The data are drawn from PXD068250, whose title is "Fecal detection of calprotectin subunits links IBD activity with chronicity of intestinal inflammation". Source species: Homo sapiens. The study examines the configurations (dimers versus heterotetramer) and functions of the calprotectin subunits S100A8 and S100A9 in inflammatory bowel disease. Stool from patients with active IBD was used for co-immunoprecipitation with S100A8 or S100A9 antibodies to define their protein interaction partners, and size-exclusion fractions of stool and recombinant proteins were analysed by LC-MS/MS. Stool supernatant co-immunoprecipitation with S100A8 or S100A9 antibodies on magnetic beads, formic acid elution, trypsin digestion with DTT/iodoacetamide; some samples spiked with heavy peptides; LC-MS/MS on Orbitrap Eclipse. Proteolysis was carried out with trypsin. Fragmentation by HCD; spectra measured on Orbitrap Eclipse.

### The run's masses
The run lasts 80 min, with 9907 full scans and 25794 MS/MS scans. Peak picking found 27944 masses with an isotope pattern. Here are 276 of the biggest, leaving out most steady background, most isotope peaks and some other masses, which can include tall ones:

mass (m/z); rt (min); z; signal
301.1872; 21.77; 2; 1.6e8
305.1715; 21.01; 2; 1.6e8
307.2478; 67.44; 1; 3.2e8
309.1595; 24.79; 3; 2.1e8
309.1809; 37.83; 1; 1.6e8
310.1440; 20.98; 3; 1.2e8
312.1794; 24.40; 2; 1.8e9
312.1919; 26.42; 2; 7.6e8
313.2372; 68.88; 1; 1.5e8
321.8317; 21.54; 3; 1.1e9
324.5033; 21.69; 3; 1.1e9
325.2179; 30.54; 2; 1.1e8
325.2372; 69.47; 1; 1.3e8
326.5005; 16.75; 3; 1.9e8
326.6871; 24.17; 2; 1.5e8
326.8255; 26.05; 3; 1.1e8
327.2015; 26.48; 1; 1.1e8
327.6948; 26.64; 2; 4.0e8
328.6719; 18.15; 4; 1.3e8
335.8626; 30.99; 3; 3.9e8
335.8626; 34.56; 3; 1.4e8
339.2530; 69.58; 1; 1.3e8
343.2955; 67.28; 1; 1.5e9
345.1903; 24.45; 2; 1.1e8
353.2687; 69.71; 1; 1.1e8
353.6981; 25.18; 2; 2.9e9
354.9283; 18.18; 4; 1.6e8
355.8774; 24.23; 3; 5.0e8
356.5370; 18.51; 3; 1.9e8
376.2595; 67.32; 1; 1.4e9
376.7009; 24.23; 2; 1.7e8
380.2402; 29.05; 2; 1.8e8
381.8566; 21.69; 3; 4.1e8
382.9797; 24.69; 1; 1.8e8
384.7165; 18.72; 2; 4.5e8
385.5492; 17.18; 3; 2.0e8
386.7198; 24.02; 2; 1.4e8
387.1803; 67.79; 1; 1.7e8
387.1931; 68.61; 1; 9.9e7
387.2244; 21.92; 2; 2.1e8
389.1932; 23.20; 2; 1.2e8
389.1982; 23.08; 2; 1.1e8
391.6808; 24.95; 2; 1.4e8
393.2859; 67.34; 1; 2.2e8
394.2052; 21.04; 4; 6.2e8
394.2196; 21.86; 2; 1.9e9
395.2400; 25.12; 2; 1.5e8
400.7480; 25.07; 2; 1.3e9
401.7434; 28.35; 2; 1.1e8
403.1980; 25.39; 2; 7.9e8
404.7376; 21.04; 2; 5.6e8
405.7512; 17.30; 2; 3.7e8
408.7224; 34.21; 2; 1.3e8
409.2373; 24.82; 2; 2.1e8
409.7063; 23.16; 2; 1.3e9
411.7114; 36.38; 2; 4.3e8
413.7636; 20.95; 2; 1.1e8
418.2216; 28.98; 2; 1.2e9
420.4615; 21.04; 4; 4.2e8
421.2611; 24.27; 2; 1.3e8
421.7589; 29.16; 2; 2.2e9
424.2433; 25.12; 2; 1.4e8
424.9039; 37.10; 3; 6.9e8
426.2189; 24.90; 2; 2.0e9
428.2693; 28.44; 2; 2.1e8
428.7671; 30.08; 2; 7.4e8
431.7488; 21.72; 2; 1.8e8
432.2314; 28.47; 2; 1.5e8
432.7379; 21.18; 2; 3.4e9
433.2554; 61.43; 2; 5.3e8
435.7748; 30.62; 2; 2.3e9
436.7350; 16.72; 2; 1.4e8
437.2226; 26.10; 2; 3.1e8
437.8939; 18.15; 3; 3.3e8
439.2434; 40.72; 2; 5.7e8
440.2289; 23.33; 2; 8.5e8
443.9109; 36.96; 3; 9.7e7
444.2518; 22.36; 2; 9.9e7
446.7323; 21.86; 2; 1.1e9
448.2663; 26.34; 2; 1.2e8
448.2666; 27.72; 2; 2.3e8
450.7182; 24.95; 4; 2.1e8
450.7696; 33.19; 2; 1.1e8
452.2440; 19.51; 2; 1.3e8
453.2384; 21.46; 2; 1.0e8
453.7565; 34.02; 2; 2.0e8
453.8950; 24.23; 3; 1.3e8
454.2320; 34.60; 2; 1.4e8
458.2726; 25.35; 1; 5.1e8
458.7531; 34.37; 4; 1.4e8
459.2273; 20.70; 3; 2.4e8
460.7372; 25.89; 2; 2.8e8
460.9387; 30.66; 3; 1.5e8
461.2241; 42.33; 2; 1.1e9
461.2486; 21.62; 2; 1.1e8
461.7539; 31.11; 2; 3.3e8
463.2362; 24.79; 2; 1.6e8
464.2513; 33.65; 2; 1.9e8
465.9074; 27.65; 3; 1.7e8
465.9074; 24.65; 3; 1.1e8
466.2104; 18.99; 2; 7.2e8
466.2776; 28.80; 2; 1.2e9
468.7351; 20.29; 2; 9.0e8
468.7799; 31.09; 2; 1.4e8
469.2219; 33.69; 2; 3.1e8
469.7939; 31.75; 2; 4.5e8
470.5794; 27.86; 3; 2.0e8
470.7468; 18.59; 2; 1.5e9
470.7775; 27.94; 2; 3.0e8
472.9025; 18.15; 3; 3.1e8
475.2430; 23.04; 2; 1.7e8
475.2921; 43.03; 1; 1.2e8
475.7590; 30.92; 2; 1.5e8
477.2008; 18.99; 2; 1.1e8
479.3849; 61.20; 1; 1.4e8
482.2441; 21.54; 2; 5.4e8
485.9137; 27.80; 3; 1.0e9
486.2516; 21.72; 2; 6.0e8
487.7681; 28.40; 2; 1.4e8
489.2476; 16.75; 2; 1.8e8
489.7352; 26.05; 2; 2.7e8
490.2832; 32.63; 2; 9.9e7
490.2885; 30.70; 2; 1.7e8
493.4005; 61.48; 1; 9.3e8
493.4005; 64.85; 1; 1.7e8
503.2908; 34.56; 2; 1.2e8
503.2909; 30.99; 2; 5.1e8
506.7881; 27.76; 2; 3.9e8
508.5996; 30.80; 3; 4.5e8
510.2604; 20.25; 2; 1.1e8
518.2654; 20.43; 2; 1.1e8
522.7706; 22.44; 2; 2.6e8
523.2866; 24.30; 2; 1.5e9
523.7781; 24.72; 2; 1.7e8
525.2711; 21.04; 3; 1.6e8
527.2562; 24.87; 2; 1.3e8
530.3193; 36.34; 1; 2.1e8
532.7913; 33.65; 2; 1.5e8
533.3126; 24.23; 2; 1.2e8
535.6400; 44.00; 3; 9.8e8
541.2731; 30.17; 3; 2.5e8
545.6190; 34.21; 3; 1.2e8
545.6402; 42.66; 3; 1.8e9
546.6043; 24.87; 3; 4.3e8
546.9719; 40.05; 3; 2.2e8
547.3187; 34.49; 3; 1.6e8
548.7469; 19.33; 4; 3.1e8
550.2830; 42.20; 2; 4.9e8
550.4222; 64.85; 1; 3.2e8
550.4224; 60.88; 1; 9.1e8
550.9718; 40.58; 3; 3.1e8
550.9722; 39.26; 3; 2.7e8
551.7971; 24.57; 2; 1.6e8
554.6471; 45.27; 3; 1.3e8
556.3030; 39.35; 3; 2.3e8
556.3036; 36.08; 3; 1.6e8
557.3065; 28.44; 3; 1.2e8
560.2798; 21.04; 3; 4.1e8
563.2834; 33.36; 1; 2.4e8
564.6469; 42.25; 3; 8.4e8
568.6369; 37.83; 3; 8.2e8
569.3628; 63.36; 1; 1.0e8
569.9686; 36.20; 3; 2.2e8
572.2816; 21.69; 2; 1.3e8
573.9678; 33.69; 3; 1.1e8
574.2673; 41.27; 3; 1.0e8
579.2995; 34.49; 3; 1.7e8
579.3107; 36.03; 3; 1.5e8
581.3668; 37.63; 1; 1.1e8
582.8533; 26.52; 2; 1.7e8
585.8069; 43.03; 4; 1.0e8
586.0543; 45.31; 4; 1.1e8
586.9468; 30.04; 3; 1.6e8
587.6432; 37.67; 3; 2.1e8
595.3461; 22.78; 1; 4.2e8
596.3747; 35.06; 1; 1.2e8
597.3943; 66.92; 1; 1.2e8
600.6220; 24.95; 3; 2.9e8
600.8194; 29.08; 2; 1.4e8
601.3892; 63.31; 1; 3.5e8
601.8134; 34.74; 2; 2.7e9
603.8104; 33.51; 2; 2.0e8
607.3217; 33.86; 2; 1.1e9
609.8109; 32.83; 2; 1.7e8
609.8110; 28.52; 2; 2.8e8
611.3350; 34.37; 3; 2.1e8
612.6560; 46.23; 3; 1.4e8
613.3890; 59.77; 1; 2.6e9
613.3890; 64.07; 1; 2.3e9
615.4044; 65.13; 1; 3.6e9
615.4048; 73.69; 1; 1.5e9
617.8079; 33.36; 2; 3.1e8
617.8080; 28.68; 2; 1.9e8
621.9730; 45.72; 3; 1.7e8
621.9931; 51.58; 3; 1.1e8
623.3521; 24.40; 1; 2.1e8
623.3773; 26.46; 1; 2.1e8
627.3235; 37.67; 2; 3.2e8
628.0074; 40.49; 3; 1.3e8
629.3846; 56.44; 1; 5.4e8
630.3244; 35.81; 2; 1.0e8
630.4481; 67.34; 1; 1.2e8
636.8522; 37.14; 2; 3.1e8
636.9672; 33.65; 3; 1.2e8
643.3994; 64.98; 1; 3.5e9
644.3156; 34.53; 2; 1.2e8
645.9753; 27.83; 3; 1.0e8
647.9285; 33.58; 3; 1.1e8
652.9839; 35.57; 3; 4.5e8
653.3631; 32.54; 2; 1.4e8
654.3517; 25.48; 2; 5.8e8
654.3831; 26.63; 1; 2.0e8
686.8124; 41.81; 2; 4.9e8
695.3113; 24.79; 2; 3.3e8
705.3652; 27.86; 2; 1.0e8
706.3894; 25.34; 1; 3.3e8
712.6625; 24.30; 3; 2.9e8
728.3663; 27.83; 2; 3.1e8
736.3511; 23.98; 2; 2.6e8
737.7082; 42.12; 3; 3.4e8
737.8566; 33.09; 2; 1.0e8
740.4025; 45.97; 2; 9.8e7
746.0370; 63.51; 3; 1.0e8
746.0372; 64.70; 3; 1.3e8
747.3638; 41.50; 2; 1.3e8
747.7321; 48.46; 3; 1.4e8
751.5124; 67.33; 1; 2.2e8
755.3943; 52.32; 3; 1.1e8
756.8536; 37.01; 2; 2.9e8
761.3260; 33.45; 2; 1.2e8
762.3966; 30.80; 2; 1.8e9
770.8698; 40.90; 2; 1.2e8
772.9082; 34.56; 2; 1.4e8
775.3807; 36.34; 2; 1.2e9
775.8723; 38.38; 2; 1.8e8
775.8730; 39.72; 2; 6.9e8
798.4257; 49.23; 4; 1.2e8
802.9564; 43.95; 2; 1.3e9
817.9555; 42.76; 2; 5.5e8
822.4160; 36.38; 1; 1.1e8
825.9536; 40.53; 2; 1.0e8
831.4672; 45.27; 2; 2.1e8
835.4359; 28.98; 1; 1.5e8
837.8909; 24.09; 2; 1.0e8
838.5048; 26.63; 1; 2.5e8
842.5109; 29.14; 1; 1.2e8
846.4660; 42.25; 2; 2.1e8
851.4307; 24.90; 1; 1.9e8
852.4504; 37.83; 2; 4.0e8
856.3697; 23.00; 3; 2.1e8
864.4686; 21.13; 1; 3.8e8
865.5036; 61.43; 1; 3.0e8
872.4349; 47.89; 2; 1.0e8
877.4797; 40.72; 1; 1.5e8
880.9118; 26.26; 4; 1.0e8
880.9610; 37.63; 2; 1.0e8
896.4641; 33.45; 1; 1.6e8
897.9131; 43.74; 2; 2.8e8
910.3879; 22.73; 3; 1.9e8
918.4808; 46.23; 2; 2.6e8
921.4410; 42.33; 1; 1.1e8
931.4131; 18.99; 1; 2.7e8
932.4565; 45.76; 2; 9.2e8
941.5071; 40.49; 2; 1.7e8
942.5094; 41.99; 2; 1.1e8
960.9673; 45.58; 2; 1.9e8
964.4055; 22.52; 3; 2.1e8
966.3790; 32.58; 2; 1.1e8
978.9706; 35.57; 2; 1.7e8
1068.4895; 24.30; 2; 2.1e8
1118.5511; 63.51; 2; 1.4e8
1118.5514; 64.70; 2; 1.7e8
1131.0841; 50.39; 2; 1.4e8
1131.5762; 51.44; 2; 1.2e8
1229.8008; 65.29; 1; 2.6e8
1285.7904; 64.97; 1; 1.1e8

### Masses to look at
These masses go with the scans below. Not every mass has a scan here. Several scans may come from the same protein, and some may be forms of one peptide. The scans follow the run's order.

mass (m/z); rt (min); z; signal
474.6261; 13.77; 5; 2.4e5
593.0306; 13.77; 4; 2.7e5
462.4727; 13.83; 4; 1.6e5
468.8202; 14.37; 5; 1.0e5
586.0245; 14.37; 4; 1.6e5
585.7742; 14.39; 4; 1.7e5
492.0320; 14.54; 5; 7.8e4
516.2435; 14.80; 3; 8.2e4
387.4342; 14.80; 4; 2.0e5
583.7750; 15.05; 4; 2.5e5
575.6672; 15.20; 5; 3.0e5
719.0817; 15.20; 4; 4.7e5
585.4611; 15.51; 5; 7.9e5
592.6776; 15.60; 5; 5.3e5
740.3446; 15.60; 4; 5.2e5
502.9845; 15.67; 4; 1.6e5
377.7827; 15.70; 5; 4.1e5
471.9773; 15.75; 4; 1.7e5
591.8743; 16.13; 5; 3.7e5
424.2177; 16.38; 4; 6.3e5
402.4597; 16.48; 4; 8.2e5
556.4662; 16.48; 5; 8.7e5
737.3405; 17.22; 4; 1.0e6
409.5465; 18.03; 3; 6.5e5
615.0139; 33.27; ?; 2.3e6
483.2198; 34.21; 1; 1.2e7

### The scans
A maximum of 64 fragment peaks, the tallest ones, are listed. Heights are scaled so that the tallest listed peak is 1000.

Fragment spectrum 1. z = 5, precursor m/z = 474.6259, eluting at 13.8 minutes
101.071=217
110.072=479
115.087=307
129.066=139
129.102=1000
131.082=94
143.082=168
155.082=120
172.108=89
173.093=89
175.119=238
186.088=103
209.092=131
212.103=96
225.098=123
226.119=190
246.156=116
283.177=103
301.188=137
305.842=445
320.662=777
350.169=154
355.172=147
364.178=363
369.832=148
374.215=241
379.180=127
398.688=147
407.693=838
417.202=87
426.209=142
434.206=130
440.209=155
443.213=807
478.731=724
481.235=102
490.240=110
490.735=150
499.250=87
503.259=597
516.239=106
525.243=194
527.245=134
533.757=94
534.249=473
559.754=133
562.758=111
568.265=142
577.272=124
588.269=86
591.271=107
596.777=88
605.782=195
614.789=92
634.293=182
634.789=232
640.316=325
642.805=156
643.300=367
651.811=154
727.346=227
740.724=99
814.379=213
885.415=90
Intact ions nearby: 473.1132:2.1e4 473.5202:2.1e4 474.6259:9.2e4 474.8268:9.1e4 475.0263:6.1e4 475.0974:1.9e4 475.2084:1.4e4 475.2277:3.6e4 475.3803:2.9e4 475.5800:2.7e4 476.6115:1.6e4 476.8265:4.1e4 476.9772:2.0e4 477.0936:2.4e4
Fragment matches:
175.119: y1 +R
246.156: y2 +A
374.215: y3 +Q
503.259: y4 +E
640.316: y5 +H
320.662: y5^2+
727.346: y6 +S
364.178: y6^2+
814.379: y7 +S
407.693: y7^2+
885.415: y8 +A
443.213: y8^2+
478.731: y9^2+ +A
568.265: y17^3+
499.250: b9^2+
614.789: b12^2+ +SSG
643.300: b13^2+ +G
577.272: b18^3+
355.172: y6-18^2+
398.688: y7-18^2+
434.206: y8-18^2+
562.758: y11-17^2+
591.271: y12-17^2+
440.209: b8-17^2+
490.240: b9-18^2+
490.735: b9-17^2+
533.757: b10-18^2+
534.249: b10-17^2+
605.782: b12-18^2+
634.293: b13-18^2+
634.789: b13-17^2+
101.071: a1
115.087: internal AA-28
143.082: internal AA
186.088: internal GQ
225.098: internal SH
110.072: immonium H
Peptide candidates:
- QSGTRHTQTSSGGQAASSHEQAR (confidence 99%)
From: Filaggrin (FLG, P20930), a common contaminant

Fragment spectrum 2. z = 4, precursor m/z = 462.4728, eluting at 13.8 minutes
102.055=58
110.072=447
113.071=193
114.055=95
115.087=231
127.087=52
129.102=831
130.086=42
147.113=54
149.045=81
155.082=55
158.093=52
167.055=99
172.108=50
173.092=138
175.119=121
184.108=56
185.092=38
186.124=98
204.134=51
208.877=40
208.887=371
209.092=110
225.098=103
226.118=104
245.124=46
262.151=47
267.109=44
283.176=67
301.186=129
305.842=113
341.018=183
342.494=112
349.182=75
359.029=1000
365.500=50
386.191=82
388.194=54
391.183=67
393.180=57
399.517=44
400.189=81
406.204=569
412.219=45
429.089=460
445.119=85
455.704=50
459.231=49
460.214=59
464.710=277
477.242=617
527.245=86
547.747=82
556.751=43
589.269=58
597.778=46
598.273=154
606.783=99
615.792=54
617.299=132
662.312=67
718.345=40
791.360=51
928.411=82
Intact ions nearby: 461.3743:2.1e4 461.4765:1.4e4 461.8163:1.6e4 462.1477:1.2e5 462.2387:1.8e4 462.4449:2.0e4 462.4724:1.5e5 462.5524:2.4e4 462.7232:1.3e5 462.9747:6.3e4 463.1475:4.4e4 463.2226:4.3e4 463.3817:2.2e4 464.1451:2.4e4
Fragment matches:
175.119: y1 +R
262.151: y2 +S
349.182: y3 +S
406.204: y4 +G
477.242: y5 +A
225.098: b2 +HS
662.312: b6
400.189: b7^2+ +H
928.411: b8 +E
464.710: b8^2+
342.494: b9^3+ +P
556.751: b10^2+ +S
158.093: y1-17
245.124: y2-17
388.194: y4-18
459.231: y5-18
460.214: y5-17
391.183: b7-18^2+
455.704: b8-18^2+
547.747: b10-18^2+
598.273: b11-18^2+
102.055: immonium E
110.072: immonium H
Peptide candidates:
- HSGSRHHEPSTRAGSSR at M+1 (confidence 90%)
From: Filaggrin (FLG, P20930), a common contaminant

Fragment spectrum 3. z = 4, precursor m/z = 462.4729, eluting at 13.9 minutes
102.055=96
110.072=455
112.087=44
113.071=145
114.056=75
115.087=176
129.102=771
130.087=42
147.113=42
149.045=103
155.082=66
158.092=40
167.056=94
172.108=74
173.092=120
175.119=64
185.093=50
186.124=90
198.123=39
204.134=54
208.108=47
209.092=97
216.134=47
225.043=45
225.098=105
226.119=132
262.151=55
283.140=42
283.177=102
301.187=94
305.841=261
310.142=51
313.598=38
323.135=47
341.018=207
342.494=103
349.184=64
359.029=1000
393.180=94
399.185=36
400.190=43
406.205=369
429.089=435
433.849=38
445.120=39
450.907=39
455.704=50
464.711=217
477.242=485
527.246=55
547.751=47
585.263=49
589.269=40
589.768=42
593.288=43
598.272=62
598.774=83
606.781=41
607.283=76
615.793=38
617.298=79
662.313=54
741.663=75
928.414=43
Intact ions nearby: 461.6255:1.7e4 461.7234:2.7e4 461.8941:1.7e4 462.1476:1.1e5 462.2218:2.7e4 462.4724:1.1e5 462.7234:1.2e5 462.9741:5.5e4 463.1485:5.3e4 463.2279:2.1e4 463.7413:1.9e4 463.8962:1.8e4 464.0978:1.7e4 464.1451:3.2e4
Fragment matches:
175.119: y1 +R
262.151: y2 +S
349.184: y3 +S
406.205: y4 +G
477.242: y5 +A
225.098: b2 +HS
662.313: b6
400.190: b7^2+ +H
928.414: b8 +E
464.711: b8^2+
310.142: b8^3+
342.494: b9^3+ +P
607.283: b11^2+ +ST
158.092: y1-17
455.704: b8-18^2+
547.751: b10-18^2+
598.272: b11-18^2+
102.055: immonium E
110.072: immonium H
112.087: immonium R-17
598.774: b11-18^2+ M+1
Peptide candidates:
- HSGSRHHEPSTRAGSSR at M+1 (confidence 90%)
From: Filaggrin (FLG, P20930), a common contaminant

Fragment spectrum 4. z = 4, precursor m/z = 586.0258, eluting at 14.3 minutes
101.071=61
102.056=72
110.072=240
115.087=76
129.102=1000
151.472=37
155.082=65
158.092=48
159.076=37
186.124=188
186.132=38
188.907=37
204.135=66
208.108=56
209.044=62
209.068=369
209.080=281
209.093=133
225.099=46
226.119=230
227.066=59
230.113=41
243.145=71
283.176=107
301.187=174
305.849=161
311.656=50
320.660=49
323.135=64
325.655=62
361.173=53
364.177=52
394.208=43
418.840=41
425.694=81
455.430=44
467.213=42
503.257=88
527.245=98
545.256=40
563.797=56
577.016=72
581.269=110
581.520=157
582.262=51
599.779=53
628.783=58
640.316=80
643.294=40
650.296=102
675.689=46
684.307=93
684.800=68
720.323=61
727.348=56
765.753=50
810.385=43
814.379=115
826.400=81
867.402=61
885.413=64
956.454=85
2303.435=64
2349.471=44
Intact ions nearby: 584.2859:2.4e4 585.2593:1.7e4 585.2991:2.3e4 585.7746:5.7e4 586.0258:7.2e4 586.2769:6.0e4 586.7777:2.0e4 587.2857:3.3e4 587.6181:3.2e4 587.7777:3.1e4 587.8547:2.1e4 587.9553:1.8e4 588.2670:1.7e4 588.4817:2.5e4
Fragment matches:
503.257: y4
640.316: y5 +H
320.660: y5^2+
727.348: y6 +S
364.177: y6^2+
814.379: y7 +S
885.413: y8 +A
956.454: y9 +A
599.779: y12^2+ +GGQ
643.294: y13^2+ +S
867.402: b8
628.783: b13^2+
158.092: y1-17
311.656: y5-18^2+
650.296: b6-17
325.655: b6-17^2+
361.173: b7-17^2+
425.694: b8-17^2+
684.307: b14-17^2+
101.071: a1
581.269: p-18^4+
581.520: p-17^4+
230.113: internal AAS
102.056: immonium E
110.072: immonium H
Peptide candidates:
- QSGTRHAETSSGGQAASSHEQAR at M+1 (confidence 90%)
From: Filaggrin (FLG, P20930), a common contaminant

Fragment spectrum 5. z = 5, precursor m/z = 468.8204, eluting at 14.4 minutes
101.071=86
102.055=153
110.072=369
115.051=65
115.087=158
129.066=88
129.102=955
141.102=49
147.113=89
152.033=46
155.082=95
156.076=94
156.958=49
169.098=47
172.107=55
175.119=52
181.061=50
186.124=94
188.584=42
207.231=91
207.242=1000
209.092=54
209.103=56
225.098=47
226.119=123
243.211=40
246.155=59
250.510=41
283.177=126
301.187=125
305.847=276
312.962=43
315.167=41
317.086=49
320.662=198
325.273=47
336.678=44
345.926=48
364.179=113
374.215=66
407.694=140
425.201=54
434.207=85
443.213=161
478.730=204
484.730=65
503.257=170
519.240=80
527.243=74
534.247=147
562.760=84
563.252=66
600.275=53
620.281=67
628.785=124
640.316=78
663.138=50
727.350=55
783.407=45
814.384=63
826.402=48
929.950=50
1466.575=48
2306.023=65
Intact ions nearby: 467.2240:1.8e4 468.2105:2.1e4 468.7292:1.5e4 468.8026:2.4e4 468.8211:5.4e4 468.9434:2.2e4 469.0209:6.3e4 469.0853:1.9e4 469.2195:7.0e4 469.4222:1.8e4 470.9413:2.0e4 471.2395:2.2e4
Fragment matches:
175.119: y1 +R
246.155: y2 +A
374.215: y3 +Q
503.257: y4 +E
640.316: y5 +H
320.662: y5^2+
727.350: y6 +S
364.179: y6^2+
814.384: y7 +S
407.694: y7^2+
443.213: y8^2+ +A
478.730: y9^2+ +A
434.207: b8^2+
484.730: b9^2+ +T
600.275: b12^2+ +SSG
628.785: b13^2+ +G
534.247: y10-17^2+
425.201: b8-18^2+
519.240: b10-18^2+
562.760: b11-18^2+
563.252: b11-17^2+
101.071: a1
102.055: immonium E
110.072: immonium H
Peptide candidates:
- QSGTRHAETSSGGQAASSHEQAR (confidence 99%)
From: Filaggrin (FLG, P20930), a common contaminant

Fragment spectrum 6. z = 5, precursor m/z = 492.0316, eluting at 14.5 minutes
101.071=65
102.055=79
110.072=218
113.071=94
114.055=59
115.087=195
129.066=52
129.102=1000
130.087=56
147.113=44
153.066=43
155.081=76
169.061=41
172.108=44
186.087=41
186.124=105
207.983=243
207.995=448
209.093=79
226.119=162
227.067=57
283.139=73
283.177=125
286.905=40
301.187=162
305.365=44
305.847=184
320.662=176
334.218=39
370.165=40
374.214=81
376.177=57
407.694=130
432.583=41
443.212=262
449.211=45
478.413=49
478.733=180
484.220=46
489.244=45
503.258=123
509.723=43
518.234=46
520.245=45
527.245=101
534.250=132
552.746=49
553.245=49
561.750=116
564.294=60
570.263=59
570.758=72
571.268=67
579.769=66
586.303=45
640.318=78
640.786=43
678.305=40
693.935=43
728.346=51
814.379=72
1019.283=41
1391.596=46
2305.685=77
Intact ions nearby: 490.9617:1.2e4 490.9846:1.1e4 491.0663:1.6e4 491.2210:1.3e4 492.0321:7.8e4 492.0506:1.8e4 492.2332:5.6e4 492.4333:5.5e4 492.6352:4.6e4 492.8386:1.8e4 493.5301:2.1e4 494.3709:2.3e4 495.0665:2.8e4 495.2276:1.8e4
Fragment matches:
374.214: y3 +QAR
503.258: y4 +E
640.318: y5 +H
320.662: y5^2+
814.379: y7 +SS
407.694: y7^2+
443.212: y8^2+ +A
478.733: y9^2+ +A
449.211: b8^2+
534.250: y10-18^2+
376.177: b7-17^2+
484.220: b9-17^2+
527.245: b10-18^2+
570.758: b11-18^2+
101.071: a1
102.055: immonium E
110.072: immonium H
Peptide candidates:
- QSGTRHTESSSRGQ(+0.98)AASSHEQAR (confidence 60%)
- Q(+0.98)SGTRHTESSSRGQAASSHEQAR (confidence 25%)
From: Filaggrin (FLG, P20930), a common contaminant

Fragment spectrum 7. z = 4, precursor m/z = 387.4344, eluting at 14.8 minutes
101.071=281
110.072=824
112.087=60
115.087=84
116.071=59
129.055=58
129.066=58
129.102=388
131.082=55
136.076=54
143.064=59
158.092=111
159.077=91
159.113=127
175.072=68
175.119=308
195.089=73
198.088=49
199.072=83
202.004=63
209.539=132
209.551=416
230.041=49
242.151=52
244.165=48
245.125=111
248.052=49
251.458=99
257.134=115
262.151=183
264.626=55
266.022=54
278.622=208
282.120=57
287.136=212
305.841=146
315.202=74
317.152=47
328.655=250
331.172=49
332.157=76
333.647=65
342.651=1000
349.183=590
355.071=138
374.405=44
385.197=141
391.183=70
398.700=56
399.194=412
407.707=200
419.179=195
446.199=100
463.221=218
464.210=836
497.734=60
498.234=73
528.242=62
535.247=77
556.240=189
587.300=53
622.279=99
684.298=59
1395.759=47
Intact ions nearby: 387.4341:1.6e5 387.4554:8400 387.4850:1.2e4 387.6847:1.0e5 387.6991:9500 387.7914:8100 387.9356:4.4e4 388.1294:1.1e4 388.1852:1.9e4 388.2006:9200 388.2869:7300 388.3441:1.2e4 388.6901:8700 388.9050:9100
Fragment matches:
175.119: y1 +R
262.151: y2 +S
349.183: y3 +S
464.210: y4 +D
535.247: y5 +A
622.279: y6 +S
195.089: b2 +HG
282.120: b3 +S
419.179: b4 +H
556.240: b5 +H
278.622: b5^2+
684.298: b6 +Q
342.651: b6^2+
399.194: b7^2+ +L
463.221: b8^2+ +Q
158.092: y1-17
245.125: y2-17
331.172: y3-18
332.157: y3-17
446.199: y4-18
333.647: b6-18^2+
497.734: b9-18^2+
391.183: a4
528.242: a5
131.082: internal SA-28
159.077: internal SA
175.072: internal SS
242.151: internal QL
287.136: internal QSA
101.071: immonium Q
110.072: immonium H
112.087: immonium R-17
498.234: b9-18^2+ M+1
Peptide candidates:
- HGSHHQLQSADSSR (confidence 99%)
From: Filaggrin (FLG, P20930), a common contaminant

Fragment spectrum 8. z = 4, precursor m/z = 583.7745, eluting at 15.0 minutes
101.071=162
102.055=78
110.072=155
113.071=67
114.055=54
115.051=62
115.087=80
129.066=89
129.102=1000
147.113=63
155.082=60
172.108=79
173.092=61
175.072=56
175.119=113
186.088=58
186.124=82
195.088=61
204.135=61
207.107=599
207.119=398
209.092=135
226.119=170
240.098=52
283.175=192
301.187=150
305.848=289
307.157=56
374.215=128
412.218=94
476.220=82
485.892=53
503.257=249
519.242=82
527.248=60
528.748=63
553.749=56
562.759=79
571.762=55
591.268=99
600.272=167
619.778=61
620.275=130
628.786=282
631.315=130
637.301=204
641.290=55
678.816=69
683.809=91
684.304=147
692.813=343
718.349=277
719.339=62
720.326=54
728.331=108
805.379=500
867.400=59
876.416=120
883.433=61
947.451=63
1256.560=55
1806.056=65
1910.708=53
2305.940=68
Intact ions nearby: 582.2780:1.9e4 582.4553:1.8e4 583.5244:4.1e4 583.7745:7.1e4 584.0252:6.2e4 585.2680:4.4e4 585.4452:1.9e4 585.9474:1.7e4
Fragment matches:
175.119: y1 +R
374.215: y3 +QA
503.257: y4 +E
631.315: y5 +Q
718.349: y6 +S
805.379: y7 +S
876.416: y8 +A
947.451: y9 +A
867.400: b8
571.762: b11^2+ +TSS
600.272: b12^2+ +G
1256.560: b13 +G
628.786: b13^2+
692.813: b14^2+ +Q
728.331: b15^2+ +A
485.892: b15^3+
307.157: y5-18^2+
476.220: b9-17^2+
519.242: b10-18^2+
562.759: b11-18^2+
591.268: b12-18^2+
619.778: b13-18^2+
620.275: b13-17^2+
683.809: b14-18^2+
684.304: b14-17^2+
101.071: a1
115.051: internal GG
175.072: internal SS
186.088: internal GQ
102.055: immonium E
110.072: immonium H
Peptide candidates:
- QSGTRHAETSSGGQAASSQEQAR at M+1 (confidence 99%)
From: Filaggrin (FLG, P20930), a common contaminant

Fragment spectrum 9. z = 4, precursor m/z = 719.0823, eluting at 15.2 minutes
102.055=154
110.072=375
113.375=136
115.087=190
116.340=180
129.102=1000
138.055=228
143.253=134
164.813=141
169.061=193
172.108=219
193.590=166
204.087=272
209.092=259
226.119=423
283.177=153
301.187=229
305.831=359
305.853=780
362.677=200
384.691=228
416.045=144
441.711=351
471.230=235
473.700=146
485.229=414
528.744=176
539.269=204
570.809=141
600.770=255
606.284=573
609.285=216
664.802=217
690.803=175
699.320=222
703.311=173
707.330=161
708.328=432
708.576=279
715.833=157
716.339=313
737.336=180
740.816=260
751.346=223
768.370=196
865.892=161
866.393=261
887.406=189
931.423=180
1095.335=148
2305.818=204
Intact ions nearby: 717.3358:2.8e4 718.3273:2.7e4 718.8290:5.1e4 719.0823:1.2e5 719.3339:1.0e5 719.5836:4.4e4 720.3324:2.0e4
Fragment matches:
606.284: y6
737.336: y14^2+
539.269: b5
768.370: b7 +TQ
384.691: b7^2+
441.711: b8^2+ +N
485.229: b9^2+ +S
528.744: b10^2+ +S
600.770: b12^2+ +SG
664.802: b13^2+ +Q
751.346: b7-17
102.055: immonium E
110.072: immonium H
Peptide candidates:
- SGTRHTQNSSSGQAASSHEQ(+0.98)ARSSAGER at M+1 (confidence 75%)
- SGTRHTQNSSSGQAASSHEQARSSAGER at M+2 (confidence 15%)
From: Filaggrin (FLG, P20930), a common contaminant

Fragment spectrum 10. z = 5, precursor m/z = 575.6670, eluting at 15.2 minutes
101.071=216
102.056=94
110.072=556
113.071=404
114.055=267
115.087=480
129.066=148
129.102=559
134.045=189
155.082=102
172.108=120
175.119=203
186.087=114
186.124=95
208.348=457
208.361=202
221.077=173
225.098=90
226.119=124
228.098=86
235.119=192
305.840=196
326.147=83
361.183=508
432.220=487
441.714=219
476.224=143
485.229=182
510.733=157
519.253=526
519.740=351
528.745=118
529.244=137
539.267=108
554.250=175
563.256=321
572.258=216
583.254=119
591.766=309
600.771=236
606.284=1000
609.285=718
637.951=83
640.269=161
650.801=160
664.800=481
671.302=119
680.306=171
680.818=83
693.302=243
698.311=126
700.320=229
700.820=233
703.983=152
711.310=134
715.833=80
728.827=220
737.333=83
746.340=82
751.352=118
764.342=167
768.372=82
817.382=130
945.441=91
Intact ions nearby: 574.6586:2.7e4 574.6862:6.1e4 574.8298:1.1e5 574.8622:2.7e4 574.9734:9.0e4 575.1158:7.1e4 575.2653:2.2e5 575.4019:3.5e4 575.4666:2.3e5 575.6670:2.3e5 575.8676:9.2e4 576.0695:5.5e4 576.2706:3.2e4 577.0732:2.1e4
Fragment matches:
175.119: y1 +R
361.183: y3 +GE
432.220: y4 +A
519.253: y5 +S
606.284: y6 +S
737.333: y14^2+
539.267: b5
768.372: b7 +TQ
441.714: b8^2+ +N
485.229: b9^2+ +S
528.745: b10^2+ +S
572.258: b11^2+ +S
600.771: b12^2+ +G
664.800: b13^2+ +Q
700.320: b14^2+ +A
945.441: y9-17
693.302: y13-17^2+
728.827: y14-17^2+
764.342: y15-17^2+
228.098: b3-18
751.352: b7-17
476.224: b9-18^2+
519.740: b10-18^2+
563.256: b11-18^2+
591.766: b12-18^2+
129.066: internal AG
186.087: internal GQ
225.098: internal SH
101.071: immonium Q
102.056: immonium E
110.072: immonium H
529.244: b10^2+ M+1
700.820: b14^2+ M+1
Peptide candidates:
- SGTRHTQNSSSGQAASSHEQ(+0.98)ARSSAGER at M+2 (confidence 85%)
From: Filaggrin (FLG, P20930), a common contaminant

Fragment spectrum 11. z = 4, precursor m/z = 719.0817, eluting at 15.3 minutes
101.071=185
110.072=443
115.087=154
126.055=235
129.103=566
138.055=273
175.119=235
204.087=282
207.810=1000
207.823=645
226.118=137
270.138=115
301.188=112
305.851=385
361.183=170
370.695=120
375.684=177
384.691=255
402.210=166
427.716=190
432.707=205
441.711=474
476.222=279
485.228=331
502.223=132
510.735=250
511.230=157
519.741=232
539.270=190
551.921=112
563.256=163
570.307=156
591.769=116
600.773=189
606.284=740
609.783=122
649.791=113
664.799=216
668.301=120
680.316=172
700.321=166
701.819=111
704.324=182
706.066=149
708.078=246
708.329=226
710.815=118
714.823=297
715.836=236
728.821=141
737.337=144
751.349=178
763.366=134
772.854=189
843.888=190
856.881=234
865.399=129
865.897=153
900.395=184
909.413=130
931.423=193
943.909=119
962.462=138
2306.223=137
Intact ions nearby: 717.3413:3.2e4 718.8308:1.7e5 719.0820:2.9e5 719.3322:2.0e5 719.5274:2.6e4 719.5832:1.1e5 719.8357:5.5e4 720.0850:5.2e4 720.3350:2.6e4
Fragment matches:
175.119: y1 +R
361.183: y3 +GE
606.284: y6 +SSA
962.462: y9 +Q(+0.98)AR
701.819: y13^2+
737.337: y14^2+ +A
772.854: y15^2+ +A
865.399: y17^2+ +GQ
402.210: b4
539.270: b5 +H
270.138: b5^2+
384.691: b7^2+ +TQ
441.711: b8^2+ +N
485.228: b9^2+ +S
600.773: b12^2+ +SSG
664.799: b13^2+ +Q
700.321: b14^2+ +A
502.223: y5-17
649.791: y12-17^2+
728.821: y14-17^2+
856.881: y17-17^2+
900.395: y18-17^2+
943.909: y19-17^2+
751.349: b7-17
375.684: b7-18^2+
432.707: b8-18^2+
476.222: b9-18^2+
519.741: b10-18^2+
563.256: b11-18^2+
591.769: b12-18^2+
101.071: immonium Q
110.072: immonium H
865.897: y17^2+ M+1
Peptide candidates:
- SGTRHTQNSSSGQAASSHEQ(+0.98)ARSSAGER at M+1 (confidence 90%)
From: Filaggrin (FLG, P20930), a common contaminant

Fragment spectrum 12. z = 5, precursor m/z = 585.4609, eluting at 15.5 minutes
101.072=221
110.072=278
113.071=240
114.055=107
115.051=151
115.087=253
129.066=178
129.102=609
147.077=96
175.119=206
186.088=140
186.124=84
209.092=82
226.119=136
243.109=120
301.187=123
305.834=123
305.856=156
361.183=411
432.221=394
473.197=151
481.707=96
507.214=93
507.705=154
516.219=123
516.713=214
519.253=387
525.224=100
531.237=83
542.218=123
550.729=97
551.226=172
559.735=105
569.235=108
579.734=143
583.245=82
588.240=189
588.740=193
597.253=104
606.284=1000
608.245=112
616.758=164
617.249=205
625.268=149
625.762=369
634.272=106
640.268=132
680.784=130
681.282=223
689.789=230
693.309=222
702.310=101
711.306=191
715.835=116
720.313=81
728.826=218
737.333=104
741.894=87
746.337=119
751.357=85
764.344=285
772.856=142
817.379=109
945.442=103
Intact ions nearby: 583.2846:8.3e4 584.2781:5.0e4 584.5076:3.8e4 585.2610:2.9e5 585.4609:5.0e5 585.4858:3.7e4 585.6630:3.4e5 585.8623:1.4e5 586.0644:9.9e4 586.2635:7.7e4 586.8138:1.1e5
Fragment matches:
175.119: y1 +R
361.183: y3 +GE
432.221: y4 +A
519.253: y5 +S
606.284: y6 +S
737.333: y14^2+
772.856: y15^2+ +A
481.707: b9^2+
525.224: b10^2+ +S
597.253: b12^2+ +SG
625.762: b13^2+ +G
689.789: b14^2+ +Q
945.442: y9-17
693.309: y13-17^2+
728.826: y14-17^2+
764.344: y15-17^2+
473.197: b9-17^2+
516.219: b10-18^2+
516.713: b10-17^2+
559.735: b11-18^2+
588.240: b12-18^2+
588.740: b12-17^2+
616.758: b13-18^2+
617.249: b13-17^2+
680.784: b14-18^2+
681.282: b14-17^2+
101.072: a1
115.051: internal GG
129.066: internal AG
186.088: internal GQ
243.109: internal GGQ
110.072: immonium H
Peptide candidates:
- QSGTHHAENSSGGQAASSHEQ(+0.98)ARSSAGER at M+1 (confidence 90%)
From: Filaggrin (FLG, P20930), a common contaminant

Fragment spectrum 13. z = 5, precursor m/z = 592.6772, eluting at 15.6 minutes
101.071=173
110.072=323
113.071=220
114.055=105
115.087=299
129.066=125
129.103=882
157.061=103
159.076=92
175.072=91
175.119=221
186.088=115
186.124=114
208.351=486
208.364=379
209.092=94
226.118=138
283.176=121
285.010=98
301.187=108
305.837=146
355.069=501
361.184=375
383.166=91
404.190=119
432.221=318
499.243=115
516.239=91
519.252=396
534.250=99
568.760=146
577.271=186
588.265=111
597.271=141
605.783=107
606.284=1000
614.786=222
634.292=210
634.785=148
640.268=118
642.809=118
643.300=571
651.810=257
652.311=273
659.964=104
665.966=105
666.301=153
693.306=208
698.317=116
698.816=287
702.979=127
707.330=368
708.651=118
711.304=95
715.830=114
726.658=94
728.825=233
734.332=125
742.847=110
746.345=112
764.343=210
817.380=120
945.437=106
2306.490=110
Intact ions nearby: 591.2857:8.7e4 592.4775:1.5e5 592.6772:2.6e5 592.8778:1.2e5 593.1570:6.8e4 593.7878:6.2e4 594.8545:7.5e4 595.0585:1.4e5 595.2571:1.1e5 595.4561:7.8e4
Fragment matches:
175.119: y1 +R
361.184: y3 +GE
432.221: y4 +A
519.252: y5 +S
606.284: y6 +S
764.343: y23^3+
499.243: b9^2+
614.786: b12^2+ +SSG
643.300: b13^2+ +G
707.330: b14^2+ +Q
742.847: b15^2+ +A
577.271: b18^3+ +ASS
665.966: b20^3+ +HE
945.437: y9-17
693.306: y13-17^2+
728.825: y14-17^2+
534.250: b10-17^2+
605.783: b12-18^2+
634.292: b13-18^2+
634.785: b13-17^2+
698.317: b14-18^2+
698.816: b14-17^2+
734.332: b15-17^2+
101.071: a1
129.066: internal AG
157.061: internal SS-18
159.076: internal GT
175.072: internal SS
186.088: internal GQ
383.166: internal ASSH
110.072: immonium H
666.301: b20^3+ M+1
Peptide candidates:
- QSGTRHTQTSSGGQAASSHEQ(+0.98)ARSSAGER at M+2 (confidence 90%)
From: Filaggrin (FLG, P20930), a common contaminant

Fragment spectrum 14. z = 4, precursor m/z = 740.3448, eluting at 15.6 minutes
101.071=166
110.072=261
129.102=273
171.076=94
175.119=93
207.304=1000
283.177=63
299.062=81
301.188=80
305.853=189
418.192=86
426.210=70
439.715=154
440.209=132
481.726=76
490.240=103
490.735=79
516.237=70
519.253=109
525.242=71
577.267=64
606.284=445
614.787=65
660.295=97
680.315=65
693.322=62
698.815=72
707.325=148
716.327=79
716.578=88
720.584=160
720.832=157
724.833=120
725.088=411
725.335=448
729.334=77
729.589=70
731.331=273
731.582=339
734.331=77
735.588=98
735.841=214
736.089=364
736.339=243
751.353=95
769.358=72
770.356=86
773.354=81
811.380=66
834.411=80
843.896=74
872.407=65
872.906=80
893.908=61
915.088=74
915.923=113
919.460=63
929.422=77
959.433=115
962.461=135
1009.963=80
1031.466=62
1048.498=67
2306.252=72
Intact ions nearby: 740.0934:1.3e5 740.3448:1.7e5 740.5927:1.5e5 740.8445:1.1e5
Fragment matches:
175.119: y1 +R
519.253: y5
606.284: y6 +S
962.461: y9 +Q(+0.98)AR
893.908: y18^2+
1031.466: y21^2+ +TSS
614.787: b12^2+
707.325: b14^2+ +GQ
577.267: b18^3+
751.353: b7-17
439.715: b8-18^2+
440.209: b8-17^2+
490.240: b9-18^2+
490.735: b9-17^2+
698.815: b14-17^2+
734.331: b15-17^2+
769.358: b16-18^2+
101.071: a1
735.588: p-18^4+
735.841: p-17^4+
418.192: internal TQTS
110.072: immonium H
736.089: p-17^4+ M+1
736.339: p-17^4+ M+2
Peptide candidates:
- QSGTRHTQTSSGGQAASSHEQ(+0.98)ARSSAGER at M+1 (confidence 90%)
From: Filaggrin (FLG, P20930), a common contaminant

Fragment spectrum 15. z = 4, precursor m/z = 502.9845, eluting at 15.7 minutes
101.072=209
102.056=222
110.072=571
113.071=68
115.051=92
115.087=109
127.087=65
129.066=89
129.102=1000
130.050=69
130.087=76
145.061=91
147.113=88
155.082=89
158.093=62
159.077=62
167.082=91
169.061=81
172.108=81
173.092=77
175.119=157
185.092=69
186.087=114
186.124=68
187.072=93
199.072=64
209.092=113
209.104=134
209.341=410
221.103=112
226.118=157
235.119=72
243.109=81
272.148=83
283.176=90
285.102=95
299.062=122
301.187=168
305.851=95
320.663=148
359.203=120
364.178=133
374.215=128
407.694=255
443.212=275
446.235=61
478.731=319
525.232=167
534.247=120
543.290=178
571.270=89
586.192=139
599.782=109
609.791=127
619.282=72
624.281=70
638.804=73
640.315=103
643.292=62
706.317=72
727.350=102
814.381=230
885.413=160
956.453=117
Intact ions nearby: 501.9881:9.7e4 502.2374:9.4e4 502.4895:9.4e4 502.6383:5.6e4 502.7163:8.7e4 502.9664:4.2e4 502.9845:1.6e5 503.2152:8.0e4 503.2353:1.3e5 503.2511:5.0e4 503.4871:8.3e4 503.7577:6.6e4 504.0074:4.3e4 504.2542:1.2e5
Fragment matches:
175.119: y1 +R
374.215: y3 +QA
640.315: y5 +HE
320.663: y5^2+
727.350: y6 +S
364.178: y6^2+
814.381: y7 +S
407.694: y7^2+
885.413: y8 +A
443.212: y8^2+
956.453: y9 +A
478.731: y9^2+
571.270: y11^2+ +GQ
599.782: y12^2+ +G
643.292: y13^2+ +S
158.093: y1-17
534.247: y10-17^2+
619.282: b6-18
706.317: b7-18
243.109: internal GGQ
101.072: immonium Q
102.056: immonium E
110.072: immonium H
Peptide candidates:
- TPHAETSSGGQAASSHEQAR (confidence 99%)
From: Filaggrin (FLG, P20930), a common contaminant

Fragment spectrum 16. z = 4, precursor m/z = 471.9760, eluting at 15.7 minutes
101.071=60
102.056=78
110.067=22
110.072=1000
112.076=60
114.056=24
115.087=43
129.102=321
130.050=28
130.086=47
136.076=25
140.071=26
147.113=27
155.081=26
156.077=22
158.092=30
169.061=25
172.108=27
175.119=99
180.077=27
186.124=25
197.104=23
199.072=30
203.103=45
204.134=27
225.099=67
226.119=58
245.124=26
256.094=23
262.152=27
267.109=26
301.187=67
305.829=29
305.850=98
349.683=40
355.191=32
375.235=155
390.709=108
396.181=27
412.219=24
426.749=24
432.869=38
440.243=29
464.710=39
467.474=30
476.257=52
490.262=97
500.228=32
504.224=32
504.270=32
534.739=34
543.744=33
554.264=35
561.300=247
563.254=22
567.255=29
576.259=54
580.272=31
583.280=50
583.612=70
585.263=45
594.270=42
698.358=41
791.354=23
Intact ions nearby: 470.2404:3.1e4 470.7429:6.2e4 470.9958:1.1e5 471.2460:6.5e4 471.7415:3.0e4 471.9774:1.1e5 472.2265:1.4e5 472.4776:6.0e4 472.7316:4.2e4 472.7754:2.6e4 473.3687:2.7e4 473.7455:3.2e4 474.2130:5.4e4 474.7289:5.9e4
Fragment matches:
175.119: y1 +R
262.152: y2 +S
375.235: y3 +I
490.262: y4 +D
561.300: y5 +A
698.358: y6 +H
349.683: y6^2+
554.264: y15^3+
583.280: y16^3+ +S
225.099: b2 +HS
464.710: b8^2+
500.228: b9^2+ +A
543.744: b10^2+ +S
594.270: b11^2+ +T
504.224: b14^3+ +HAD
158.092: y1-17
245.124: y2-17
534.739: b10-18^2+
585.263: b11-18^2+
197.104: a2
467.474: p-18^4+
267.109: internal HE
102.056: immonium E
110.072: immonium H
583.612: y16^3+ M+1
Peptide candidates:
- HSGSRHHEASTHADISR (confidence 98%)
From: Filaggrin (FLG, P20930), a common contaminant

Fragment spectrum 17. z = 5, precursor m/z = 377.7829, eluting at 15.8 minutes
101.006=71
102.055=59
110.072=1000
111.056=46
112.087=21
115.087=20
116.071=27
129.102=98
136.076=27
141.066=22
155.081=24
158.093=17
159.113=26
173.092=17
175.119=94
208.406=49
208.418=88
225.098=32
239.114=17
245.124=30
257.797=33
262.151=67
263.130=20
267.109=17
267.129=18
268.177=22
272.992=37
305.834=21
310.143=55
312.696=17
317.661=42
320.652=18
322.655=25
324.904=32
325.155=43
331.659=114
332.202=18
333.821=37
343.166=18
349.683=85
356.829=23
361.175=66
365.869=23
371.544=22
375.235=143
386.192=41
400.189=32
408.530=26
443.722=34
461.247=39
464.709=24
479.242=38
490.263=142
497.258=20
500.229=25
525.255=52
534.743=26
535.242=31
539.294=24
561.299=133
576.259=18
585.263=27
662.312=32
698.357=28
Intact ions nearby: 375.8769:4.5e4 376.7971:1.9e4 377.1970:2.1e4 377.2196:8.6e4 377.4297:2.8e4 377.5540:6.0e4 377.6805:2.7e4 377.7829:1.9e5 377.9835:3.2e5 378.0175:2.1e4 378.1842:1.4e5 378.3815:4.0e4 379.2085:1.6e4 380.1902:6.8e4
Same neutral mass as scan 16, in a different charge state and at about the same time. Recurring here: scan 16's b9^2+, y1, y2, y3, y4, y5, y6 and y6^2+.
Fragment matches:
175.119: y1 +R
262.151: y2 +S
375.235: y3 +I
490.263: y4 +D
561.299: y5 +A
698.357: y6 +H
349.683: y6^2+
443.722: y8^2+ +ST
479.242: y9^2+ +A
408.530: y11^3+ +HE
225.098: b2 +HS
525.255: b5 +GSR
263.130: b5^2+
662.312: b6 +H
331.659: b6^2+
400.189: b7^2+ +H
267.129: b7^3+
464.709: b8^2+ +E
310.143: b8^3+
500.229: b9^2+ +A
333.821: b9^3+
158.093: y1-17
245.124: y2-17
322.655: b6-18^2+
534.743: b10-18^2+
585.263: b11-18^2+
497.258: a5
239.114: internal TH
267.109: internal HE
102.055: immonium E
110.072: immonium H
112.087: immonium R-17
535.242: b10-18^2+ M+1
Peptide candidates:
- HSGSRHHEASTHADISR (confidence 99%)
From: Filaggrin (FLG, P20930), a common contaminant

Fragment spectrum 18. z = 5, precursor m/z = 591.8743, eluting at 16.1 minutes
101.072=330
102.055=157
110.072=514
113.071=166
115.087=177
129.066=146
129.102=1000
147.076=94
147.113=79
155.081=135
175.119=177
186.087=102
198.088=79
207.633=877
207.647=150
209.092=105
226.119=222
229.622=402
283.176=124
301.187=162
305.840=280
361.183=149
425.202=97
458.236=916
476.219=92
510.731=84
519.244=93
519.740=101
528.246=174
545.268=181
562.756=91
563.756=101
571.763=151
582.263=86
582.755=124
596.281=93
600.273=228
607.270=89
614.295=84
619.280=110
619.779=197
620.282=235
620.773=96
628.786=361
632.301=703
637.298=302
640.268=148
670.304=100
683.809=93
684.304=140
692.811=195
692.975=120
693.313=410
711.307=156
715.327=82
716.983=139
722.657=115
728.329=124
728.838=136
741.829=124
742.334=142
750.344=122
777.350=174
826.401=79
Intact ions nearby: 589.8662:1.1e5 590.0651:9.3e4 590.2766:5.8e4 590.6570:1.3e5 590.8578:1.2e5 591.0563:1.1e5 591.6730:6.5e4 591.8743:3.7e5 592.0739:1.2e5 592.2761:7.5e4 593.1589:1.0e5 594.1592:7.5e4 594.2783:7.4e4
Fragment matches:
175.119: y1 +R
361.183: y3 +GE
458.236: y4 +P
229.622: y4^2+
545.268: y5 +S
632.301: y6 +S
750.344: y14^2+
528.246: b10^2+
571.763: b11^2+ +S
600.273: b12^2+ +G
628.786: b13^2+ +G
692.811: b14^2+ +Q
728.329: b15^2+ +A
614.295: y6-18
619.280: y11-17^2+
741.829: y14-17^2+
777.350: y15-17^2+
198.088: b2-18
425.202: b8-18^2+
476.219: b9-17^2+
519.244: b10-18^2+
562.756: b11-18^2+
619.779: b13-18^2+
683.809: b14-18^2+
684.304: b14-17^2+
101.072: a1
155.081: internal PG
186.087: internal GQ
102.055: immonium E
110.072: immonium H
620.282: b13-18^2+ M+1
693.313: b14^2+ M+1
742.334: y14-17^2+ M+1
Peptide candidates:
- QSGTRHAETSSGGQAASSHEQ(+0.98)ARSSPGER at M+1 (confidence 90%)
From: Filaggrin (FLG, P20930), a common contaminant

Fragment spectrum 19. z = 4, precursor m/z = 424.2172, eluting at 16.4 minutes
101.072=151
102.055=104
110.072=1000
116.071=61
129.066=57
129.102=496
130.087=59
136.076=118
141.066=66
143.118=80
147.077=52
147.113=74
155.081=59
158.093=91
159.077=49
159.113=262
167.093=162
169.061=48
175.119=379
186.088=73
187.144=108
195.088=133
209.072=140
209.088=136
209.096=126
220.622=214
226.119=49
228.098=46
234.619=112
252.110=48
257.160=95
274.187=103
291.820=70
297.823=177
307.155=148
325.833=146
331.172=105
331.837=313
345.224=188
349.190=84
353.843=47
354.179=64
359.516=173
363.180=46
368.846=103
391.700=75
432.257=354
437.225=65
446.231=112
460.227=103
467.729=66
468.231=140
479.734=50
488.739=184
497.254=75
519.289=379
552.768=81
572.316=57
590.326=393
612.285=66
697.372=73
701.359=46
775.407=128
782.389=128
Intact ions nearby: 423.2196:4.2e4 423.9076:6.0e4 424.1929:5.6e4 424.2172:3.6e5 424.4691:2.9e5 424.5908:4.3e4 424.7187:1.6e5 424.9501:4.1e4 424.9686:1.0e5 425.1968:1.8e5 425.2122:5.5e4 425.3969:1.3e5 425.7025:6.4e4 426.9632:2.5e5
Fragment matches:
175.119: y1 +R
274.187: y2 +V
345.224: y3 +A
432.257: y4 +S
519.289: y5 +S
590.326: y6 +A
775.407: y8 +GQ
331.172: b3 +SSR
468.231: b4 +H
234.619: b4^2+
612.285: b6 +SG
782.389: b8 +IG
391.700: b8^2+
460.227: b9^2+ +H
307.155: b9^3+
488.739: b10^2+ +G
552.768: b11^2+ +Q
368.846: b11^3+
158.093: y1-17
257.160: y2-17
572.316: y6-18
701.359: y7-17
354.179: b7-18^2+
479.734: b10-18^2+
147.077: a2
141.066: internal AS-18
159.077: internal AS
167.093: internal GH-28
186.088: internal GQ
195.088: internal GH
252.110: internal GHG
101.072: immonium Q
110.072: immonium H
Peptide candidates:
- SSRHSGIGHGQASSAVR (confidence 99%)
From: Filaggrin (FLG, P20930), a common contaminant

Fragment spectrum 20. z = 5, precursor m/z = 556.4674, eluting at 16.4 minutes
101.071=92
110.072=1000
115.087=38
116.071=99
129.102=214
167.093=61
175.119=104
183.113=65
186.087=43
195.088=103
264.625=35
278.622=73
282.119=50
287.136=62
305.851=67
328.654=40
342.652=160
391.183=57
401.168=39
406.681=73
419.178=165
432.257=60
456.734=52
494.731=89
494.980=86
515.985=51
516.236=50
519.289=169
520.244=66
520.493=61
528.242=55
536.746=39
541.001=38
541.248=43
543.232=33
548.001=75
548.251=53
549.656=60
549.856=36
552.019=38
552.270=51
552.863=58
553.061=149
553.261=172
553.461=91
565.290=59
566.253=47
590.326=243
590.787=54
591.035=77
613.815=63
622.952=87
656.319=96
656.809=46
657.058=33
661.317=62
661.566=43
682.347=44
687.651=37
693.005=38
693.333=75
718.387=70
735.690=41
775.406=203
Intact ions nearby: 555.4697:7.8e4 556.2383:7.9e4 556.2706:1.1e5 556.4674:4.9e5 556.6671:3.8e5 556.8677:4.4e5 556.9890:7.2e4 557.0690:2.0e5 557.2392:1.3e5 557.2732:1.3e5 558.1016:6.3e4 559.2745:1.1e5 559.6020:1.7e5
Compared with scan 19, the neutral mass is about 1084.46 Da heavier. Shared peaks include that scan's y1, y4, y5, y6 and y8.
Fragment matches:
175.119: y1 +R
432.257: y4 +SAV
519.289: y5 +S
590.326: y6 +A
718.387: y7 +Q
775.406: y8 +G
456.734: y9^2+ +H
613.815: y13^2+
682.347: y14^2+ +H
565.290: y17^3+ +SSR
656.319: y20^3+ +SAD
195.088: b2 +HG
282.119: b3 +S
419.178: b4 +H
278.622: b5^2+ +H
342.652: b6^2+ +Q
406.681: b7^2+ +Q
543.232: b10^2+ +SAD
566.253: b16^3+
622.952: b18^3+ +IG
401.168: b4-18
167.093: a2
391.183: a4
552.863: p-18^5+
553.061: p-17^5+
186.087: internal GQ
287.136: internal QSA
101.071: immonium Q
110.072: immonium H
553.261: p-17^5+ M+1
553.461: p-17^5+ M+2
Peptide candidates:
- HGSHHQQSADSSRHSGIGHGQASSAVR (confidence 99%)
From: Filaggrin (FLG, P20930), a common contaminant

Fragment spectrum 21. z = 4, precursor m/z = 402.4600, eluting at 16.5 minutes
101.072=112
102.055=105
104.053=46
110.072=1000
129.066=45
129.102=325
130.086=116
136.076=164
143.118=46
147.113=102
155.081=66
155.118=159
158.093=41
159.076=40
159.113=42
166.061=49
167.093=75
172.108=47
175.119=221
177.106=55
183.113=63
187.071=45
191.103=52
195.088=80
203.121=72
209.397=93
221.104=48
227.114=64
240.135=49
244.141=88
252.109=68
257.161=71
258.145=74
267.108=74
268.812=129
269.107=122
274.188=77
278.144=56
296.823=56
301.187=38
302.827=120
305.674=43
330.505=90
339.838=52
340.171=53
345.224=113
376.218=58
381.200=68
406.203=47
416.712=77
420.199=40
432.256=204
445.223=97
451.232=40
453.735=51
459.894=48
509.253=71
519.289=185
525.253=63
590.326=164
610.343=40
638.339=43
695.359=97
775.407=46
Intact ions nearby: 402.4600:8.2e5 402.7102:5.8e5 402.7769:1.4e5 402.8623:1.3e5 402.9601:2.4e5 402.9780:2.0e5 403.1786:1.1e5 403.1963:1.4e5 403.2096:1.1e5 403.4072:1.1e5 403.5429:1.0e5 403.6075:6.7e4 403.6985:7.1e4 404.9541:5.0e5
Compared with scan 19, the neutral mass is about 87.03 Da lighter. Shared peaks include scan 19's y1, y2, y3, y4, y5, y6 and y8. Moved by the same mass, divided by the ion's charge: that scan's b3 to 244.141 (b2 here), b4 to 381.200 (b3 here), b4^2+ to 191.103 (b3^2+ here), b6 to 525.253 (b5 here), b8 to 695.359 (b7 here).
Fragment matches:
175.119: y1 +R
274.188: y2 +V
345.224: y3 +A
432.256: y4 +S
519.289: y5 +S
590.326: y6 +A
775.407: y8 +GQ
244.141: b2 +SR
381.200: b3 +H
191.103: b3^2+
525.253: b5 +SG
638.339: b6 +I
695.359: b7 +G
416.712: b8^2+ +H
278.144: b8^3+
445.223: b9^2+ +G
509.253: b10^2+ +Q
339.838: b10^3+
158.093: y1-17
257.161: y2-17
227.114: b2-17
610.343: a6
159.076: internal AS
167.093: internal GH-28
195.088: internal GH
240.135: internal SGI-18
252.109: internal GHG
258.145: internal SGI
101.072: immonium Q
110.072: immonium H
340.171: b10^3+ M+1
Peptide candidates:
- SRHSGIGHGQASSAVR (confidence 99%)
From: Filaggrin (FLG, P20930), a common contaminant

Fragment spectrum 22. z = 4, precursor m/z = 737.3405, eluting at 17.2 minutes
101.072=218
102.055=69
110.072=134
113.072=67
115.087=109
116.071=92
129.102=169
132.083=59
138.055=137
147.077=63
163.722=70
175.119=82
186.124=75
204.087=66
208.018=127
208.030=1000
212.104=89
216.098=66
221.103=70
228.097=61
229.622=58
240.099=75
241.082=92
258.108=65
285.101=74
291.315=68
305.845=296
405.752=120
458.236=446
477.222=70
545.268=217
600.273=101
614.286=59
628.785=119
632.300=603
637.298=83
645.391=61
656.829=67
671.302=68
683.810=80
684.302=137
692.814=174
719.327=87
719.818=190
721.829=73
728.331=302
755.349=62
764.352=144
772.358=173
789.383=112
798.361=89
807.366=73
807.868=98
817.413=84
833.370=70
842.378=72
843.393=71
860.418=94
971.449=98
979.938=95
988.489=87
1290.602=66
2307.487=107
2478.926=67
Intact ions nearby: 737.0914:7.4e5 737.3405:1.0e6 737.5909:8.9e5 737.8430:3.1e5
Fragment matches:
175.119: y1 +R
458.236: y4 +PGE
229.622: y4^2+
545.268: y5 +S
632.300: y6 +S
988.489: y9 +Q(+0.98)AR
216.098: b2 +QS
600.273: b12^2+
628.785: b13^2+ +G
692.814: b14^2+ +Q
728.331: b15^2+ +A
807.366: b17^2+ +AS
614.286: y6-18
971.449: y9-17
772.358: y15-18^2+
683.810: b14-18^2+
684.302: b14-17^2+
719.327: b15-18^2+
719.818: b15-17^2+
798.361: b17-18^2+
842.378: b18-17^2+
101.072: a1
240.099: internal QE-18
258.108: internal QE
102.055: immonium E
110.072: immonium H
807.868: b17^2+ M+1
Peptide candidates:
- QSGTRHAETSSGGQAASSQEQ(+0.98)ARSSPGER at M+1 (confidence 65%)
- QSGTRHAETSSGGQAASSQ(+0.98)EQARSSPGER at M+1 (confidence 25%)
From: Filaggrin (FLG, P20930), a common contaminant

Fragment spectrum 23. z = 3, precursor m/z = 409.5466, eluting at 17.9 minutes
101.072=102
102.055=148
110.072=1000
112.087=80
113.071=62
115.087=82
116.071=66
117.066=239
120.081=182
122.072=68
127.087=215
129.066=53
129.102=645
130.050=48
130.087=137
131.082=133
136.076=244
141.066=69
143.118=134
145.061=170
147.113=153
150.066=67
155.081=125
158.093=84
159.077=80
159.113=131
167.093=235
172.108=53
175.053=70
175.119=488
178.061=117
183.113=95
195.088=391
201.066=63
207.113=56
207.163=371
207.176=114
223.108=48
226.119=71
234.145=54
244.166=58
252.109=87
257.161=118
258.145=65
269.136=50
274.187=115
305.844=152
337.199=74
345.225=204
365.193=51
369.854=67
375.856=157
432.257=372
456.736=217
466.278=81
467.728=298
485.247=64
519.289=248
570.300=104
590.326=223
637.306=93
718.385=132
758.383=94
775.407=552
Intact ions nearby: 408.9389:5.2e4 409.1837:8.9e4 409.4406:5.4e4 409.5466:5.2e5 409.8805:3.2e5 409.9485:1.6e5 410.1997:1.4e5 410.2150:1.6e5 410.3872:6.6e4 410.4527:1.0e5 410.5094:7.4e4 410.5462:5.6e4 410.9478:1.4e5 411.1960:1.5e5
Relative to scan 21, the neutral mass is about 380.19 Da lighter. Recurring here: scan 21's y1, y2, y3, y4, y5, y6 and y8. Shifted by that mass: that scan's b5 to 145.061 (b2 here), b6 to 258.145 (b3 here).
Fragment matches:
175.119: y1 +R
274.187: y2 +V
345.225: y3 +A
432.257: y4 +S
519.289: y5 +S
590.326: y6 +A
718.385: y7 +Q
775.407: y8 +G
456.736: y9^2+ +H
485.247: y10^2+ +G
570.300: y12^2+ +GI
145.061: b2 +SG
258.145: b3 +I
637.306: b7
158.093: y1-17
257.161: y2-17
758.383: y8-17
117.066: a2
131.082: internal AS-28
141.066: internal AS-18
159.077: internal AS
167.093: internal GH-28
195.088: internal GH
252.109: internal GHG
365.193: internal GIGH
101.072: immonium Q
110.072: immonium H
112.087: immonium R-17
Peptide candidates:
- SGIGHGQASSAVR (confidence 99%)
From: Filaggrin (FLG, P20930), a common contaminant

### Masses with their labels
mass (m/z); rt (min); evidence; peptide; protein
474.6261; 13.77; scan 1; QSGTRHTQTSSGGQAASSHEQAR; FLG, a contaminant
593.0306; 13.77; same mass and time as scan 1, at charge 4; QSGTRHTQTSSGGQAASSHEQAR; FLG, a contaminant
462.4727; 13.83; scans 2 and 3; HSGSRHHEPSTRAGSSR at M+1; FLG, a contaminant
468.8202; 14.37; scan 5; QSGTRHAETSSGGQAASSHEQAR; FLG, a contaminant
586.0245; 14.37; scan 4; QSGTRHAETSSGGQAASSHEQAR at M+1; FLG, a contaminant
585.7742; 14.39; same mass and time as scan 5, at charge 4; QSGTRHAETSSGGQAASSHEQAR; FLG, a contaminant
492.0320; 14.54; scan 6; QSGTRHTESSSRGQ(+0.98)AASSHEQAR (uncertain); FLG, a contaminant
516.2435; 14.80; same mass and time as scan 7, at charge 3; HGSHHQLQSADSSR; FLG, a contaminant
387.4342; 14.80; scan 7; HGSHHQLQSADSSR; FLG, a contaminant
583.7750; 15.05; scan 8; QSGTRHAETSSGGQAASSQEQAR at M+1; FLG, a contaminant
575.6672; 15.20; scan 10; SGTRHTQNSSSGQAASSHEQ(+0.98)ARSSAGER at M+2; FLG, a contaminant
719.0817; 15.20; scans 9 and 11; SGTRHTQNSSSGQAASSHEQ(+0.98)ARSSAGER at M+1; FLG, a contaminant
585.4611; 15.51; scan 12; QSGTHHAENSSGGQAASSHEQ(+0.98)ARSSAGER at M+1; FLG, a contaminant
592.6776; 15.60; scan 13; QSGTRHTQTSSGGQAASSHEQ(+0.98)ARSSAGER at M+2; FLG, a contaminant
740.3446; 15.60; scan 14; QSGTRHTQTSSGGQAASSHEQ(+0.98)ARSSAGER at M+1; FLG, a contaminant
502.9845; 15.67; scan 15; TPHAETSSGGQAASSHEQAR; FLG, a contaminant
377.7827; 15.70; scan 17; HSGSRHHEASTHADISR; FLG, a contaminant
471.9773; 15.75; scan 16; HSGSRHHEASTHADISR; FLG, a contaminant
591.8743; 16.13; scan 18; QSGTRHAETSSGGQAASSHEQ(+0.98)ARSSPGER at M+1; FLG, a contaminant
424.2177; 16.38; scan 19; SSRHSGIGHGQASSAVR; FLG, a contaminant
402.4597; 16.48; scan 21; SRHSGIGHGQASSAVR; FLG, a contaminant
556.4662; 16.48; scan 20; HGSHHQQSADSSRHSGIGHGQASSAVR; FLG, a contaminant
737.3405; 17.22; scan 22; QSGTRHAETSSGGQAASSQEQ(+0.98)ARSSPGER at M+1 (uncertain); FLG, a contaminant
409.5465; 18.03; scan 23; SGIGHGQASSAVR; FLG, a contaminant
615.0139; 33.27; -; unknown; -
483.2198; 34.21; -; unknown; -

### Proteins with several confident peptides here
- Scans 1, 2, 3, 4, 5, 6, 7, 8, 9, 10, 11, 12, 13, 14, 15, 16, 17, 18, 19, 20, 21, 22 and 23: 17 peptides of Filaggrin (FLG, P20930), a common contaminant. These scans cover residues 680-707, 1007-1026, 1556-1572, 1652-1680, 1976-1998, 2005-2032, 2301-2356, 2625-2653, 2853-2869 and 3273-3301 of its 4061 residues.